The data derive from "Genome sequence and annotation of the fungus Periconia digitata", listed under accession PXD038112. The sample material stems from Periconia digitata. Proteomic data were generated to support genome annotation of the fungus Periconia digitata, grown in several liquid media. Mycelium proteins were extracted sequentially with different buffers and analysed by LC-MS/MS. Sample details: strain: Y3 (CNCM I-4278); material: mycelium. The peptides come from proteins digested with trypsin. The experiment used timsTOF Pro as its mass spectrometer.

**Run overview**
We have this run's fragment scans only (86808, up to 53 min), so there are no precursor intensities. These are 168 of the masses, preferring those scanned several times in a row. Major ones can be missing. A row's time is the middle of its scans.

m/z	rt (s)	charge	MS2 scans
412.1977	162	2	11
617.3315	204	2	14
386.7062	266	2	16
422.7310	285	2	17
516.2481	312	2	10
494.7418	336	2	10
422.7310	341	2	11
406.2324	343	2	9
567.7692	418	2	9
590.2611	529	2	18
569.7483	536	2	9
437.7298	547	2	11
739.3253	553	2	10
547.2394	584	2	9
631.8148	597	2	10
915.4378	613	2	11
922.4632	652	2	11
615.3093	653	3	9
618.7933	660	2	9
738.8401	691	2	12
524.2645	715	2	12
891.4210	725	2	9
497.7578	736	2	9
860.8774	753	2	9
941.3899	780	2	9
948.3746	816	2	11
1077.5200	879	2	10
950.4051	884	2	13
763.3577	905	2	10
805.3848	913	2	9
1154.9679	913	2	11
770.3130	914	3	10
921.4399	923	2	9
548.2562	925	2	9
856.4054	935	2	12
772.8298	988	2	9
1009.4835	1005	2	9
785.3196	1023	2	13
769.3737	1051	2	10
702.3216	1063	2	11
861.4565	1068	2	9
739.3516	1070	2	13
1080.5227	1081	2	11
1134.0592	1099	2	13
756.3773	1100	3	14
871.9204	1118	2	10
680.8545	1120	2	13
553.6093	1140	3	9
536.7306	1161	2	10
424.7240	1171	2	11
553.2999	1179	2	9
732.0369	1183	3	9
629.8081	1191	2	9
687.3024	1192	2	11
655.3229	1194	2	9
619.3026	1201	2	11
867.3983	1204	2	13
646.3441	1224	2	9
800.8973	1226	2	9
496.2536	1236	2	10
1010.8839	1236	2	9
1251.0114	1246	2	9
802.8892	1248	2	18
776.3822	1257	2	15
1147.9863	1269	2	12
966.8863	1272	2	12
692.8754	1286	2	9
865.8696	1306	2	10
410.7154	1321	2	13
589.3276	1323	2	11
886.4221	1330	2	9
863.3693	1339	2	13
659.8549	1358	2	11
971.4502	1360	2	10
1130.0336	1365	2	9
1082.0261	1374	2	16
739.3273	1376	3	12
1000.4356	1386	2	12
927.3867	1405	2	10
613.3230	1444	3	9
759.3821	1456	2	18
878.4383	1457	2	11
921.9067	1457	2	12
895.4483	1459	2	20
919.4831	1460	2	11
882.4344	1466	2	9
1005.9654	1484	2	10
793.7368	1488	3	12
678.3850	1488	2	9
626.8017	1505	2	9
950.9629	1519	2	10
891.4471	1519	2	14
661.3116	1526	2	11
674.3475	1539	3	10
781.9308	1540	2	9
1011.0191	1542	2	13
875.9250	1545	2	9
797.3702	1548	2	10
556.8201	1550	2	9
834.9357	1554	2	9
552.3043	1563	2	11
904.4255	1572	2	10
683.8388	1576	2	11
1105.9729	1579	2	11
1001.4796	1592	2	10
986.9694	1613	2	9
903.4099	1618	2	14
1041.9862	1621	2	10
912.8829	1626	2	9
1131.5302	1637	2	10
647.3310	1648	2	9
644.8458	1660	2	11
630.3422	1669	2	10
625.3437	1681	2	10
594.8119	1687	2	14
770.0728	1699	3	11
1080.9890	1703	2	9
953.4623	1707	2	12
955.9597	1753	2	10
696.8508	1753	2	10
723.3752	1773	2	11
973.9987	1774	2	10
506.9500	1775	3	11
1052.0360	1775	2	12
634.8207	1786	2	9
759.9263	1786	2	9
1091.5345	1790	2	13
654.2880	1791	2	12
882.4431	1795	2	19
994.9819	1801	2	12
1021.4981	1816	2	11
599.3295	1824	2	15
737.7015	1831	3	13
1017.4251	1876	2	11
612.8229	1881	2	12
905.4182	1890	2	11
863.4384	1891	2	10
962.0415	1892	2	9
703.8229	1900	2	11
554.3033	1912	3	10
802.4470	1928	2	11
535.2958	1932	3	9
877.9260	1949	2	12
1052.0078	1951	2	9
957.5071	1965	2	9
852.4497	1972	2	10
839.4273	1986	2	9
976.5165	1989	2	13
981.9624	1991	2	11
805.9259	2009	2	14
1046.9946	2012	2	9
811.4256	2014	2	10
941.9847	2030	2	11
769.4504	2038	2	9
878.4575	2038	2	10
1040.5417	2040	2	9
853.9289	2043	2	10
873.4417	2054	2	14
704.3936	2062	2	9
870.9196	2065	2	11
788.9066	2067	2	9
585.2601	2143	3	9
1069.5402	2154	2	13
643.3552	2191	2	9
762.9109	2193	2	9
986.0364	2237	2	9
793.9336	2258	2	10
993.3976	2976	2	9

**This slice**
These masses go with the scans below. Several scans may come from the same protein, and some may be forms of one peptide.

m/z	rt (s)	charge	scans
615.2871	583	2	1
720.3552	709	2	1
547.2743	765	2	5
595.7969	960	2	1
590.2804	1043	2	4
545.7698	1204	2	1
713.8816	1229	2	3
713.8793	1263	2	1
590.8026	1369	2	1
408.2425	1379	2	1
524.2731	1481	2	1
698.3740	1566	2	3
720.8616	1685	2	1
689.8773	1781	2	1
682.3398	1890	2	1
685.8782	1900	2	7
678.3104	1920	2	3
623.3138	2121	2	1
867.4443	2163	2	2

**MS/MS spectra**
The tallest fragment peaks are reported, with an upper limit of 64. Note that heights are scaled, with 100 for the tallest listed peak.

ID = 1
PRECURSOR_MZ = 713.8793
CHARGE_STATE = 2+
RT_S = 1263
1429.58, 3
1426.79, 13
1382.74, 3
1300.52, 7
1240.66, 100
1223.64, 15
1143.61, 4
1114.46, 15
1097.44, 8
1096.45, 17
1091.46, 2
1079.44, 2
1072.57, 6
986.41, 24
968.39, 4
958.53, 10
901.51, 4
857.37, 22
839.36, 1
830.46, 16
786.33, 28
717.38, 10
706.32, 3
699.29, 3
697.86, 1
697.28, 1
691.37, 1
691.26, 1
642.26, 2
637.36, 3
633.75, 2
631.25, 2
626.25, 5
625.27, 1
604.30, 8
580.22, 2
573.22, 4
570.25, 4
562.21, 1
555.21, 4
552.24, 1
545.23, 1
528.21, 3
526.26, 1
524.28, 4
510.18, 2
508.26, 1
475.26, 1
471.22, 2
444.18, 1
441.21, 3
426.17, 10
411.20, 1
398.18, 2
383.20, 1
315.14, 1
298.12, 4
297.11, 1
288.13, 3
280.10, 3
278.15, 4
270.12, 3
Call: SVPANGALIESNVR, almost certain, 99%
Protein: Carbohydrate kinase PfkB domain-containing protein (PDIGIT_LOCUS8392, A0A9W4UIH5)
What each peak is:
ion	m/z
y4	475.26
y5	604.30
y6	717.38
y7	830.46
y8	901.51
y9	958.53
y10	1072.57
y11	1143.61
y12	1240.66
b6	526.26
y12-NH3	1223.64
b6-H2O	508.26
int. PANGA	411.20
int. PANGAL	524.28

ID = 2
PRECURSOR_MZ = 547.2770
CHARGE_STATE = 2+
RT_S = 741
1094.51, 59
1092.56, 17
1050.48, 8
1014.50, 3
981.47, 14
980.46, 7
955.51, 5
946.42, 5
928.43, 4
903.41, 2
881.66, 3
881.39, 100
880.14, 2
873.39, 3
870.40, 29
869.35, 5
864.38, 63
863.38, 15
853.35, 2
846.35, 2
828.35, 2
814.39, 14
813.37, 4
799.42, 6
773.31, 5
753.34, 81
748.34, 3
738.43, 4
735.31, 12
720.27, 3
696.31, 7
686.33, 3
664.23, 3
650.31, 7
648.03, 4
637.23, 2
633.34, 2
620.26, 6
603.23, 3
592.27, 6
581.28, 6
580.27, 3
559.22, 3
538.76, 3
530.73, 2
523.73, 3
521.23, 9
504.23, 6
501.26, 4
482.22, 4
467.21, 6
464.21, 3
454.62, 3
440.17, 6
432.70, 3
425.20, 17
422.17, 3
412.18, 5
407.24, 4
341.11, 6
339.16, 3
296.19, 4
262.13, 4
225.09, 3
Call: LVQGDGVYDK, almost certain, 99%
Protein: Ubiquitin carboxyl-terminal hydrolase (PDIGIT_LOCUS9421, A0A9W4UHZ1)
What each peak is:
ion	m/z
y2	262.13
y3	425.20
y5	581.28
y6	696.31
y7	753.34
y8	881.39
y9	980.46
y8-H2O	863.38
y8-NH3	864.38
y8-NH3++	432.70
y9-NH3++	482.22
b8-H2O	814.39
precursor-NH3++	538.76

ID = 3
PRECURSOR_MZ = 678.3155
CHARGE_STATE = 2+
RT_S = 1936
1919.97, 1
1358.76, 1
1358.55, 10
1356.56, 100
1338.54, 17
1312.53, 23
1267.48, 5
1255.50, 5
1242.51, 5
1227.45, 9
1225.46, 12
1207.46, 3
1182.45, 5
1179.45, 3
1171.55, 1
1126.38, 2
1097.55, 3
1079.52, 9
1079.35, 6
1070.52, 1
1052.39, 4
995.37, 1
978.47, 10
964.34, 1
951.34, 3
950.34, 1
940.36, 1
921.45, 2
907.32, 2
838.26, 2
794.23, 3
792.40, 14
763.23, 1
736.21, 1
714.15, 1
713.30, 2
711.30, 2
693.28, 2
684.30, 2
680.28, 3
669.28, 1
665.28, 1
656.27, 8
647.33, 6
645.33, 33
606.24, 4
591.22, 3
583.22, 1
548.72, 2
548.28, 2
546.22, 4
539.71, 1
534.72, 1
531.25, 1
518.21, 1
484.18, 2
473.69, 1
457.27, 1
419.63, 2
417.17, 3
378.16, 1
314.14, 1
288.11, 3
Call: EFTGEFPPEFR, almost certain, 99%
Protein: Ubiquitin carboxyl-terminal hydrolase (PDIGIT_LOCUS9421, A0A9W4UHZ1)
What each peak is:
ion	m/z
y4	548.28
y5	645.33
y6	792.40
y7	921.45
y8	978.47
y9	1079.52
b6	711.30
y4-NH3	531.25
b4-H2O	417.17
b5-H2O	546.22
b6-H2O	693.28

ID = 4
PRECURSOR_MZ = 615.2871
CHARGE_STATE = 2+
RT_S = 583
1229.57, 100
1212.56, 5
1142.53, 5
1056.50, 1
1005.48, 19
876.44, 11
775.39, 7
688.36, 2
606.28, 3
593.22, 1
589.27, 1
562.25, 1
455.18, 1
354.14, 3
Call: SHETSVEDAVR, almost certain, 99%
Protein: Adenylyl-sulfate kinase (PDIGIT_LOCUS545, A0A9W4U296)
What each peak is:
ion	m/z
y6	688.36
y7	775.39
y8	876.44
y9	1005.48
y10	1142.53
b3	354.14
b4	455.18
precursor-H2O++	606.28

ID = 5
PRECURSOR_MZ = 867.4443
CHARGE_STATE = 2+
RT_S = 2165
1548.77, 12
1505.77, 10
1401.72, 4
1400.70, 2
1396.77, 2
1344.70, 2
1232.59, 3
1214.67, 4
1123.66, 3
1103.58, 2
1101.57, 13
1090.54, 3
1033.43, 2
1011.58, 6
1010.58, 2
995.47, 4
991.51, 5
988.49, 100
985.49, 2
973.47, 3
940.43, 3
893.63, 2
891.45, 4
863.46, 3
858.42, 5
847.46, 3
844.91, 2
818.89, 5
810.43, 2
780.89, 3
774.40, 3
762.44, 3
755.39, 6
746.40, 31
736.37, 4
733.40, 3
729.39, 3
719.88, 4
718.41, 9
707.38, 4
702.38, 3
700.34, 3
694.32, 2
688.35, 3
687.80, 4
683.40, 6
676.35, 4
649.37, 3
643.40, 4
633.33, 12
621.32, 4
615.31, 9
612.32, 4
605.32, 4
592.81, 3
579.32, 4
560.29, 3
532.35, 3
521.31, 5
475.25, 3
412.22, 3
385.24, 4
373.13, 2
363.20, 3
Call: SVFGELLPTNDTLAEK, highly likely, 90%
Protein: PUM-HD domain-containing protein (PDIGIT_LOCUS949, A0A9W4U4D9)
What each peak is:
ion	m/z
y6	676.35
y8	891.45
y9	988.49
y10	1101.57
y11	1214.67
y13	1400.70
y14++	774.40
b6	633.33
b7	746.40
b6-H2O	615.31
a7	718.41

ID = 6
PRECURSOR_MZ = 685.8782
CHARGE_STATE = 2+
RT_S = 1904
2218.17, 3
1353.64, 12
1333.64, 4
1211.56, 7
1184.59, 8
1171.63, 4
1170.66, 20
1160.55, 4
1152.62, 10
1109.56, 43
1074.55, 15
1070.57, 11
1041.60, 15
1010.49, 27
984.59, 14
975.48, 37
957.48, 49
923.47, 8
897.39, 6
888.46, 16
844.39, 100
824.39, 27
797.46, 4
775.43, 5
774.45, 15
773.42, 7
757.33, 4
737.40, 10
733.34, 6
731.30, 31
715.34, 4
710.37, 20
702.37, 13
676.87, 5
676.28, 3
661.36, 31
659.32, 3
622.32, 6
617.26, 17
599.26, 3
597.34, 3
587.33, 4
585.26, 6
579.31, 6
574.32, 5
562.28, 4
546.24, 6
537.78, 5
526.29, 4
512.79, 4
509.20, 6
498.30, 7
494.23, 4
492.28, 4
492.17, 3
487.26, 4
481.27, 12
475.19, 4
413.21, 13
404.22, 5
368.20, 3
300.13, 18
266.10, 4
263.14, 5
Call: SIEGPLLSAVTQR, almost certain, 99%
Protein: PUM-HD domain-containing protein (PDIGIT_LOCUS949, A0A9W4U4D9)
What each peak is:
ion	m/z
y3	404.22
y5	574.32
y6	661.36
y7	774.45
y9	984.59
y10	1041.60
y11	1170.66
y10-NH3++	512.79
y11-H2O	1152.62
b6-H2O	579.31
precursor-H2O++	676.87

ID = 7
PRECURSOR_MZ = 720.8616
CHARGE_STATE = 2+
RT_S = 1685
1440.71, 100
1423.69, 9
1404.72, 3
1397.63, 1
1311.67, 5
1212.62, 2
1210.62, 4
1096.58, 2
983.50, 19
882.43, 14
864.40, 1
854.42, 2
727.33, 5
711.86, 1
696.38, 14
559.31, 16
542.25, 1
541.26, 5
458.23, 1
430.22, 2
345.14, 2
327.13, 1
Call: (ac)-STNITWHPSLSR, almost certain, 99%
Protein: Adenylyl-sulfate kinase (PDIGIT_LOCUS545, A0A9W4U296)
What each peak is:
ion	m/z
y5	559.31
y6	696.38
y8	983.50
y9	1096.58
y10	1210.62
y11	1311.67
b3	345.14
b4	458.23
b3-H2O	327.13
b5-H2O	541.26
b5-NH3	542.25
b6-H2O	727.33
b7-H2O	864.40
a4	430.22
precursor-H2O++	711.86
precursor	1440.71

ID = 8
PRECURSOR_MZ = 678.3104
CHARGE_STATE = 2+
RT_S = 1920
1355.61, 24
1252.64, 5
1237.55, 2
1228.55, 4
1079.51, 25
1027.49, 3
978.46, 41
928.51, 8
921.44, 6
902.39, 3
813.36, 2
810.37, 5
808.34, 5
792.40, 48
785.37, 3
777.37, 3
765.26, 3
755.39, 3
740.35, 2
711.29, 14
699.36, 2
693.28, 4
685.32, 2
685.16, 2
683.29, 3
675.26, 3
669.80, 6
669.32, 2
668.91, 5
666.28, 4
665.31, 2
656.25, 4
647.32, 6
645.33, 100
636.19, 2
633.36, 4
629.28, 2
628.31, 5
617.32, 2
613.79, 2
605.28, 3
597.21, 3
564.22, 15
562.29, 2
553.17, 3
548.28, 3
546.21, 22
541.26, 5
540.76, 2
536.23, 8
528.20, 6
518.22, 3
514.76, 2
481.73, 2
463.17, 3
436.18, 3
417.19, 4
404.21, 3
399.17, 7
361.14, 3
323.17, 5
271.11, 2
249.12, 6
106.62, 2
Same precursor as scan 3 and at about the same time. Shared peaks include that scan's b6, y4, y5, y6, y7, y8 and y9.
Call: EFTGEFPPEFR, almost certain, 99%
Protein: Ubiquitin carboxyl-terminal hydrolase (PDIGIT_LOCUS9421, A0A9W4UHZ1)
What each peak is:
ion	m/z
y4	548.28
y5	645.33
y5++	323.17
y6	792.40
y7	921.44
y8	978.46
y9	1079.51
y10++	613.79
b5	564.22
b6	711.29
b7	808.34
y5-NH3	628.31
y10-NH3++	605.28
b5-H2O	546.21
a2	249.12
a5	536.23
precursor-H2O++	669.32
precursor-NH3++	669.80
precursor	1355.61

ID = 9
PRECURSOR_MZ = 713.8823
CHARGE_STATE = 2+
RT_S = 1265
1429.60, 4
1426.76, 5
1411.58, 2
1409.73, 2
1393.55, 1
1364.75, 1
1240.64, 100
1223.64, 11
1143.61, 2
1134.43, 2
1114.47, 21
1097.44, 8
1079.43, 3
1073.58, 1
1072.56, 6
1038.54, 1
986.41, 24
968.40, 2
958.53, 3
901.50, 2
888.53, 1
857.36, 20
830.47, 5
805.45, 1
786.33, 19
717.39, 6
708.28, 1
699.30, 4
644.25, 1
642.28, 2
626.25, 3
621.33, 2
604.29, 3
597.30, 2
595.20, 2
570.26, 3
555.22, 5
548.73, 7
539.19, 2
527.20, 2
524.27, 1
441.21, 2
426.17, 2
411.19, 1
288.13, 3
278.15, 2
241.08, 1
Same precursor as scan 1 and at about the same time. Shared peaks include that scan's y5, y6, y7, y8, y9, y10, y11 and y12.
Call: SVPANGALIESNVR, almost certain, 99%
Protein: Carbohydrate kinase PfkB domain-containing protein (PDIGIT_LOCUS8392, A0A9W4UIH5)
What each peak is:
ion	m/z
y5	604.29
y6	717.39
y7	830.47
y8	901.50
y9	958.53
y10	1072.56
y11	1143.61
y12	1240.64
b7	597.30
y12-NH3	1223.64
b9-H2O	805.45
precursor	1426.76

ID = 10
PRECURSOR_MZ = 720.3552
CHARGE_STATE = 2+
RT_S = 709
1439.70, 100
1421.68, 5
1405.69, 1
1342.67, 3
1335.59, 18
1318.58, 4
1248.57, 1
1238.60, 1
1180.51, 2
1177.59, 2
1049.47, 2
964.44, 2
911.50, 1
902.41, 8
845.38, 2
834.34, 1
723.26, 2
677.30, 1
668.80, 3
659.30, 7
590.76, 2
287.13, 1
Call: PSENTHNAITDLK, highly likely, 90%
Protein: Uncharacterized protein (PDIGIT_LOCUS6793, A0A9W4UDJ6)
What each peak is:
ion	m/z
y8	911.50
y12	1342.67
b9	964.44
b11	1180.51
b11++	590.76
y11-NH3	1238.60
b8-NH3	834.34
precursor	1439.70

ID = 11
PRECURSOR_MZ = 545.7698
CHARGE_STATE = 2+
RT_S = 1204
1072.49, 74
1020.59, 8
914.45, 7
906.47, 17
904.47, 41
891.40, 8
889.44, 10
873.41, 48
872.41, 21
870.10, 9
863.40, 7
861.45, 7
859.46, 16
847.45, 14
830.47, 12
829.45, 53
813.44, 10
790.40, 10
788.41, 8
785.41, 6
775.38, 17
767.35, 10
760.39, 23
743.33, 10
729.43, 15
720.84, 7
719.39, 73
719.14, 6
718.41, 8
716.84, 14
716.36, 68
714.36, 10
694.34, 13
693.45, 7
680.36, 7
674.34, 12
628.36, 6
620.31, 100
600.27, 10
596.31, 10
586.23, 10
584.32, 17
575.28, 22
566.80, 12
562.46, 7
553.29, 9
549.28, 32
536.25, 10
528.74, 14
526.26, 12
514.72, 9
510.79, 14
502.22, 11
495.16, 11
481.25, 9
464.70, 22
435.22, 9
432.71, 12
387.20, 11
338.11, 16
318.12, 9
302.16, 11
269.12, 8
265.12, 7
Call: WGQVATLC(cam)R, highly likely, 95%
Protein: Autophagy-related protein 6 (PDIGIT_LOCUS9226, A0A9W4UIV1)
What each peak is:
ion	m/z
y4	549.28
y5	620.31
y6	719.39
y7	847.45
y8	904.47
y2-NH3	318.12
y7-H2O	829.45

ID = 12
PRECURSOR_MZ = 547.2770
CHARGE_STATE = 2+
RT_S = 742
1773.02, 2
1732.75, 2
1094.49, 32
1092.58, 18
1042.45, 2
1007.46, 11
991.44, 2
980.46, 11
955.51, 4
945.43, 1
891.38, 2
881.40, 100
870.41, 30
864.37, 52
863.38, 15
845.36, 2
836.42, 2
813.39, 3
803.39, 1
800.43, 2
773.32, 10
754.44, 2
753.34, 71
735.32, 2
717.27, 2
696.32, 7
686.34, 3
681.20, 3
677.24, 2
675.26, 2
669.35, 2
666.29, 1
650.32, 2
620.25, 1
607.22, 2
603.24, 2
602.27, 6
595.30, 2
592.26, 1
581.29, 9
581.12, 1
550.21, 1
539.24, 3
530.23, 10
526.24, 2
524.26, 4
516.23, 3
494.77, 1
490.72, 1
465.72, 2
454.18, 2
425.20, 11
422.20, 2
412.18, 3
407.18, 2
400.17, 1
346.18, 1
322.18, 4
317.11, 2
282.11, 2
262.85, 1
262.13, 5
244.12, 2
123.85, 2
The same precursor as scan 2 and at about the same time. The peaks in common include that scan's y3, y5, y6, y7, y8 and y9.
Call: LVQGDGVYDK, almost certain, 99%
Protein: Ubiquitin carboxyl-terminal hydrolase (PDIGIT_LOCUS9421, A0A9W4UHZ1)
What each peak is:
ion	m/z
y3	425.20
y4	524.26
y5	581.29
y6	696.32
y7	753.34
y8	881.40
y9	980.46
b7	669.35
y7-H2O	735.32
y8-H2O	863.38
y8-NH3	864.37

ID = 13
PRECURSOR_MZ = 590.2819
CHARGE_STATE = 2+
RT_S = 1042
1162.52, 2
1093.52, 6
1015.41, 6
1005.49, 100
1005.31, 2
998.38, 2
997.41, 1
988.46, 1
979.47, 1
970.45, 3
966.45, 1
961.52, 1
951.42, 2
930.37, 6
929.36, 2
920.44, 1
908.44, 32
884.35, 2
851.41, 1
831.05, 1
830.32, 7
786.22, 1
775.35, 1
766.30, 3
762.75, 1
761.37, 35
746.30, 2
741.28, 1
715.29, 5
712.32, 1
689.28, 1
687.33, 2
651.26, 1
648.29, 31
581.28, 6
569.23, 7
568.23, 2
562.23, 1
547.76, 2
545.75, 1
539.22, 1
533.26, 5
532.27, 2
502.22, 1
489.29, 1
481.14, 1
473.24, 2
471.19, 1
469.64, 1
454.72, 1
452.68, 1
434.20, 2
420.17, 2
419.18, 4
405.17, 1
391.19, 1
Call: SSPFIDETQR, almost certain, 99%
Protein: Ubiquitin carboxyl-terminal hydrolase (PDIGIT_LOCUS9421, A0A9W4UHZ1)
What each peak is:
ion	m/z
y4	533.26
y5	648.29
y6	761.37
y7	908.44
y7++	454.72
y8	1005.49
b4	419.18
b5	532.27
y8-NH3	988.46
a4	391.19
int. PFID	473.24

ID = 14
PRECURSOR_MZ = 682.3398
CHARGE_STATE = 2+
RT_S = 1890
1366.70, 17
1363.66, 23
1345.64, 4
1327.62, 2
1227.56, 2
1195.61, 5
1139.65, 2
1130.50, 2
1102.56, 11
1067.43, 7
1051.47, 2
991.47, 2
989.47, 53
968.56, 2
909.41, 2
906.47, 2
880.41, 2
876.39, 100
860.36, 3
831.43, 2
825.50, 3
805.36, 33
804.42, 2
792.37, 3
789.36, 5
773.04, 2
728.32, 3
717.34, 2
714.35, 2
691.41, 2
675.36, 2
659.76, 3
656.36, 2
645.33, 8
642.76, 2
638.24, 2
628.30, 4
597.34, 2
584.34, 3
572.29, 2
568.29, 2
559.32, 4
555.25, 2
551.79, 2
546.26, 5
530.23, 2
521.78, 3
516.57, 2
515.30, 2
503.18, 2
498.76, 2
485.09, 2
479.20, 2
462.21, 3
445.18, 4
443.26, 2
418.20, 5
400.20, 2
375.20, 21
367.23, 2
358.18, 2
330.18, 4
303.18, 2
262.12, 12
Call: FNLLAC(cam)VQDQR, almost certain, 99%
Protein: Ubiquitin carboxyl-terminal hydrolase (PDIGIT_LOCUS9421, A0A9W4UHZ1)
What each peak is:
ion	m/z
y2	303.18
y3	418.20
y4	546.26
y5	645.33
y6	805.36
y7	876.39
y8	989.47
y9	1102.56
b2	262.12
b3	375.20
b5	559.32
y5-NH3	628.30
int. C(cam)VQD	503.18

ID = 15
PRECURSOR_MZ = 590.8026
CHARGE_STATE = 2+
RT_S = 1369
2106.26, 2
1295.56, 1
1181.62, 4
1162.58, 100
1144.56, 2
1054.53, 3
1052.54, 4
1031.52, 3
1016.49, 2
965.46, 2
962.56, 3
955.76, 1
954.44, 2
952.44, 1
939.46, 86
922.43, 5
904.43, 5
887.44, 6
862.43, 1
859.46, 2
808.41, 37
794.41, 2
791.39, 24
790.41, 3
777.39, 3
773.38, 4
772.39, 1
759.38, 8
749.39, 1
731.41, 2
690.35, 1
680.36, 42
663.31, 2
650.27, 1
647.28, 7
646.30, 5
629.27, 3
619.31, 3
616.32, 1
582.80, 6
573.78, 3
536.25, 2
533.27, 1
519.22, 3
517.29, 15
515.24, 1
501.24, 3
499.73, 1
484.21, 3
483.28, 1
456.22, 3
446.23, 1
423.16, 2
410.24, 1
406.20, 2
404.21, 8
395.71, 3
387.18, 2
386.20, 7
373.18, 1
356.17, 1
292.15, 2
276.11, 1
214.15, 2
Call: QIMQYLQEK, almost certain, 99%
Protein: Adenylyl-sulfate kinase (PDIGIT_LOCUS545, A0A9W4U296)
What each peak is:
ion	m/z
y3	404.21
y4	517.29
y5	680.36
y6	808.41
y7	939.46
y8	1052.54
b3	373.18
b4	501.24
b6	777.39
y3-H2O	386.20
y3-NH3	387.18
y6-H2O	790.41
y6-NH3	791.39
y6-H2O++	395.71
y7-NH3	922.43
b5-H2O	646.30
b5-NH3	647.28
b6-H2O	759.38
b7-H2O	887.44
b8-H2O	1016.49
a2	214.15
a6	749.39
int. MQY	423.16
int. QYLQ	533.27
int. IMQY	536.25

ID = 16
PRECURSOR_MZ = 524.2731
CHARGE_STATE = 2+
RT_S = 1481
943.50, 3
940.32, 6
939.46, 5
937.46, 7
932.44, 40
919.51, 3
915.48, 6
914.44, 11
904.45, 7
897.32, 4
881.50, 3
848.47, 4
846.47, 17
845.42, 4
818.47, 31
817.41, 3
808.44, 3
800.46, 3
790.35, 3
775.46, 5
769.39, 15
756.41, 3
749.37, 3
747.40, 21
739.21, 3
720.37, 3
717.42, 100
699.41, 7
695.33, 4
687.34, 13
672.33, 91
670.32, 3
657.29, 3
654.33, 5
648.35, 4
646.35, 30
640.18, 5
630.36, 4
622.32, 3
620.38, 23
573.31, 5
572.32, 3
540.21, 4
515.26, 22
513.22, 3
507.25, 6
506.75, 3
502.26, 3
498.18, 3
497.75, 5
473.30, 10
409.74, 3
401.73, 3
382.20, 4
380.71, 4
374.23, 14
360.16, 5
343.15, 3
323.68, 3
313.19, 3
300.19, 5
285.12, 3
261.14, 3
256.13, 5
Call: DNTPFVLNK, highly likely, 90%
Protein: Carbohydrate kinase PfkB domain-containing protein (PDIGIT_LOCUS8392, A0A9W4UIH5)
What each peak is:
ion	m/z
y3	374.23
y4	473.30
y5	620.38
y6	717.42
y7	818.47
y7++	409.74
y7-H2O	800.46
y8-NH3	915.48
b6-NH3	657.29
b7-H2O	769.39
precursor-H2O++	515.26

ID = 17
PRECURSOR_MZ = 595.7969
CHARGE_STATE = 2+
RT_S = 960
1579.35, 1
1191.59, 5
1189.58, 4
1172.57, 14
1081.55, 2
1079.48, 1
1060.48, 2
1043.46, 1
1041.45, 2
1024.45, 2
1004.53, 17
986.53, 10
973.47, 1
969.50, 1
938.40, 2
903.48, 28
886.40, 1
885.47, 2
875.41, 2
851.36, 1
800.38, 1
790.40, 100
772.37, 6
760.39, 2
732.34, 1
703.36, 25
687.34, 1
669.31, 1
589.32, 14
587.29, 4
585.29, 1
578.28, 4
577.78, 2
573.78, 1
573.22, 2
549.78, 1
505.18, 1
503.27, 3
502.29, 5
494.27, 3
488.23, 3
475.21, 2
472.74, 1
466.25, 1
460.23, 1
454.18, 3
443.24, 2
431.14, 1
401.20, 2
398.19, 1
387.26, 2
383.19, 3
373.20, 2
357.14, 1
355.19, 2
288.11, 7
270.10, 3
Call: GETLSNSDVIR, almost certain, 99%
Protein: Ubiquitin carboxyl-terminal hydrolase (PDIGIT_LOCUS9421, A0A9W4UHZ1)
What each peak is:
ion	m/z
y3	387.26
y4	502.29
y5	589.32
y6	703.36
y7	790.40
y8	903.48
y9	1004.53
b3	288.11
b4	401.20
b5	488.23
y8-H2O	885.47
y8-H2O++	443.24
y9-H2O	986.53
b3-H2O	270.10
b4-H2O	383.19
a4	373.20
precursor-NH3++	587.29

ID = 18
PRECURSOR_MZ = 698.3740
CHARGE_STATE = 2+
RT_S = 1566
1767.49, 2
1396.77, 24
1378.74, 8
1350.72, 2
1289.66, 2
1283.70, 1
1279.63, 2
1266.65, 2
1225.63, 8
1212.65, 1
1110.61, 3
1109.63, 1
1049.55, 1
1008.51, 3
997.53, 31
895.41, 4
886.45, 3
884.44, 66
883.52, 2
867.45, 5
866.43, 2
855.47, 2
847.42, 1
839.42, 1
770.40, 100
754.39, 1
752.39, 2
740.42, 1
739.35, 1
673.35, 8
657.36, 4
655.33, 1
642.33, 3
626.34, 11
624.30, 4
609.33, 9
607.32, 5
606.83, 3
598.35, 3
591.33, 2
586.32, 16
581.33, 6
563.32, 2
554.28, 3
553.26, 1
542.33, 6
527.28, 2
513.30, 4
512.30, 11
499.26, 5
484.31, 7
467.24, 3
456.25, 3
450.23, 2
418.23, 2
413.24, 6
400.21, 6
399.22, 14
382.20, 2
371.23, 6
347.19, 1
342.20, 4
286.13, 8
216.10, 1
Call: none found

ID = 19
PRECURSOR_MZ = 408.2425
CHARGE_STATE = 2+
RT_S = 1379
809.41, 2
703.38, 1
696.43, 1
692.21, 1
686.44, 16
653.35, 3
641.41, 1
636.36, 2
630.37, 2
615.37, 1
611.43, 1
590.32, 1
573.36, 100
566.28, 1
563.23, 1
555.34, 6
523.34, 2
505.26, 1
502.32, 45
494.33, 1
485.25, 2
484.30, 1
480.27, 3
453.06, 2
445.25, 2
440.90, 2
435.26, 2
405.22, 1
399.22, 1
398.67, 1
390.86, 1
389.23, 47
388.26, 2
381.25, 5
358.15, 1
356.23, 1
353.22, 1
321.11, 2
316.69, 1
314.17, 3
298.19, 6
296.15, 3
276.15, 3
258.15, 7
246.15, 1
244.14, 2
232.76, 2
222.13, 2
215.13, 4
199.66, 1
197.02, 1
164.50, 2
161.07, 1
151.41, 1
Call: ELAILEK, highly likely, 95%
Protein: Carbohydrate kinase PfkB domain-containing protein (PDIGIT_LOCUS8392, A0A9W4UIH5)
What each peak is:
ion	m/z
y3	389.23
y4	502.32
y5	573.36
y6	686.44
b3	314.17
y2-H2O	258.15
y4-H2O	484.30
y5-H2O	555.34
a2	215.13

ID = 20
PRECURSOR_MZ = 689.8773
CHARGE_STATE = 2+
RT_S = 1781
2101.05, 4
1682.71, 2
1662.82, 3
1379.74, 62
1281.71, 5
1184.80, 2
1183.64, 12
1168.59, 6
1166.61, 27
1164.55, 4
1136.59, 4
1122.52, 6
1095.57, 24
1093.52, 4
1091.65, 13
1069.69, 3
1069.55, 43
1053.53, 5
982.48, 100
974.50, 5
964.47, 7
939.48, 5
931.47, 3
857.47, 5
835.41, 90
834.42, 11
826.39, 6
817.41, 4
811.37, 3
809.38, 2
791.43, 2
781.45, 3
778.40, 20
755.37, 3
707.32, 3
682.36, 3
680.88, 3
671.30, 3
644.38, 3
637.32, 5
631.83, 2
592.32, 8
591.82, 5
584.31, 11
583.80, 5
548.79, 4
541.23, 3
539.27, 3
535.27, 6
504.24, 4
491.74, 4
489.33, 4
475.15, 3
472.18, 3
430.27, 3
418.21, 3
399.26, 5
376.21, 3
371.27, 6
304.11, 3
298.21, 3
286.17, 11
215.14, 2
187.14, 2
Call: PVLPDDVNLATPK, more likely than not, 65%
Protein: Uncharacterized protein (PDIGIT_LOCUS6793, A0A9W4UDJ6), if the peptide is right
What each peak is:
ion	m/z
y8	857.47
y10	1069.55
y10++	535.27
y11++	591.82
y12	1281.71
b6	637.32
precursor-H2O++	680.88
y11++ isotope	592.32

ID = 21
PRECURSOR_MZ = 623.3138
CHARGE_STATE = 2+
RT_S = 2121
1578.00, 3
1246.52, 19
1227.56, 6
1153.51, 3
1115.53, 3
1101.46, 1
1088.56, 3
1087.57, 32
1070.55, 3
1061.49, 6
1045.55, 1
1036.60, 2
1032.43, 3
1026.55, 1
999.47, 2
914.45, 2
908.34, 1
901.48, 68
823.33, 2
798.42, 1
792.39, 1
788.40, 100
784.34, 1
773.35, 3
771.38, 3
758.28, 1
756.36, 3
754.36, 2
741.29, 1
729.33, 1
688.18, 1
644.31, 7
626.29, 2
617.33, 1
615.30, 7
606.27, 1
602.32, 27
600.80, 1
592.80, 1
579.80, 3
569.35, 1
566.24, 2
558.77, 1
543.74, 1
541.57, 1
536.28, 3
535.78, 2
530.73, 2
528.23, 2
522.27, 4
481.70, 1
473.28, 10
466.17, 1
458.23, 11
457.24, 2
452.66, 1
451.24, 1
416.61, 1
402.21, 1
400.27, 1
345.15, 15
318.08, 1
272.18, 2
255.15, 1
Call: SAWLWENALR, almost certain, 99%
Protein: Ubiquitin carboxyl-terminal hydrolase (PDIGIT_LOCUS9421, A0A9W4UHZ1)
What each peak is:
ion	m/z
y4	473.28
y5	602.32
y6	788.40
y7	901.48
y7++	451.24
y8	1087.57
y9++	579.80
b3	345.15
b4	458.23
b5	644.31
b6	773.35
y6-NH3	771.38
y8-NH3++	535.78

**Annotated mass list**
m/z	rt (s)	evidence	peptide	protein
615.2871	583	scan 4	SHETSVEDAVR	Adenylyl-sulfate kinase (A0A9W4U296)
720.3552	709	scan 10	PSENTHNAITDLK	Uncharacterized protein (A0A9W4UDJ6)
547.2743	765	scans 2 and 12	LVQGDGVYDK	Ubiquitin carboxyl-terminal hydrolase (A0A9W4UHZ1)
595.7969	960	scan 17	GETLSNSDVIR	Ubiquitin carboxyl-terminal hydrolase (A0A9W4UHZ1)
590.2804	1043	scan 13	SSPFIDETQR	Ubiquitin carboxyl-terminal hydrolase (A0A9W4UHZ1)
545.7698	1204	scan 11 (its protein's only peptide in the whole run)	WGQVATLC(cam)R	Autophagy-related protein 6 (A0A9W4UIV1) (rests on one peptide)
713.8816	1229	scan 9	SVPANGALIESNVR	Carbohydrate kinase PfkB domain-containing protein (A0A9W4UIH5)
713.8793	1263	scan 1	SVPANGALIESNVR	Carbohydrate kinase PfkB domain-containing protein (A0A9W4UIH5)
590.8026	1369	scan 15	QIMQYLQEK	Adenylyl-sulfate kinase (A0A9W4U296)
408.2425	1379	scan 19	ELAILEK	Carbohydrate kinase PfkB domain-containing protein (A0A9W4UIH5)
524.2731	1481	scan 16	DNTPFVLNK	Carbohydrate kinase PfkB domain-containing protein (A0A9W4UIH5)
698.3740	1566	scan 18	unknown	-
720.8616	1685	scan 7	(ac)-STNITWHPSLSR	Adenylyl-sulfate kinase (A0A9W4U296)
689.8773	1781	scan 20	PVLPDDVNLATPK (uncertain)	Uncharacterized protein (A0A9W4UDJ6), if the peptide is right
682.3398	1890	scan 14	FNLLAC(cam)VQDQR	Ubiquitin carboxyl-terminal hydrolase (A0A9W4UHZ1)
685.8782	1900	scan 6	SIEGPLLSAVTQR	PUM-HD domain-containing protein (A0A9W4U4D9)
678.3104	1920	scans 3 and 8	EFTGEFPPEFR	Ubiquitin carboxyl-terminal hydrolase (A0A9W4UHZ1)
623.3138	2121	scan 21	SAWLWENALR	Ubiquitin carboxyl-terminal hydrolase (A0A9W4UHZ1)
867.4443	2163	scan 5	SVFGELLPTNDTLAEK	PUM-HD domain-containing protein (A0A9W4U4D9)

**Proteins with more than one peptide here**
- Scans 1, 9, 16 and 19: 3 peptides of Carbohydrate kinase PfkB domain-containing protein (PDIGIT_LOCUS8392, A0A9W4UIH5). These scans cover residues 307-315, 324-337 and 345-351 of its 777 residues.
- Scans 2, 3, 8, 12, 13, 14, 17 and 21: 6 peptides of Ubiquitin carboxyl-terminal hydrolase (PDIGIT_LOCUS9421, A0A9W4UHZ1). These scans cover residues 116-137, 146-155, 219-229, 249-258 and 278-287 of its 314 residues.
- Scans 4, 7 and 15: 3 peptides of Adenylyl-sulfate kinase (PDIGIT_LOCUS545, A0A9W4U296). These scans cover residues 2-13 and 183-202 of its 208 residues.
- Scans 5 and 6: 2 peptides of PUM-HD domain-containing protein (PDIGIT_LOCUS949, A0A9W4U4D9). These scans cover residues 451-466 and 525-537 of its 710 residues.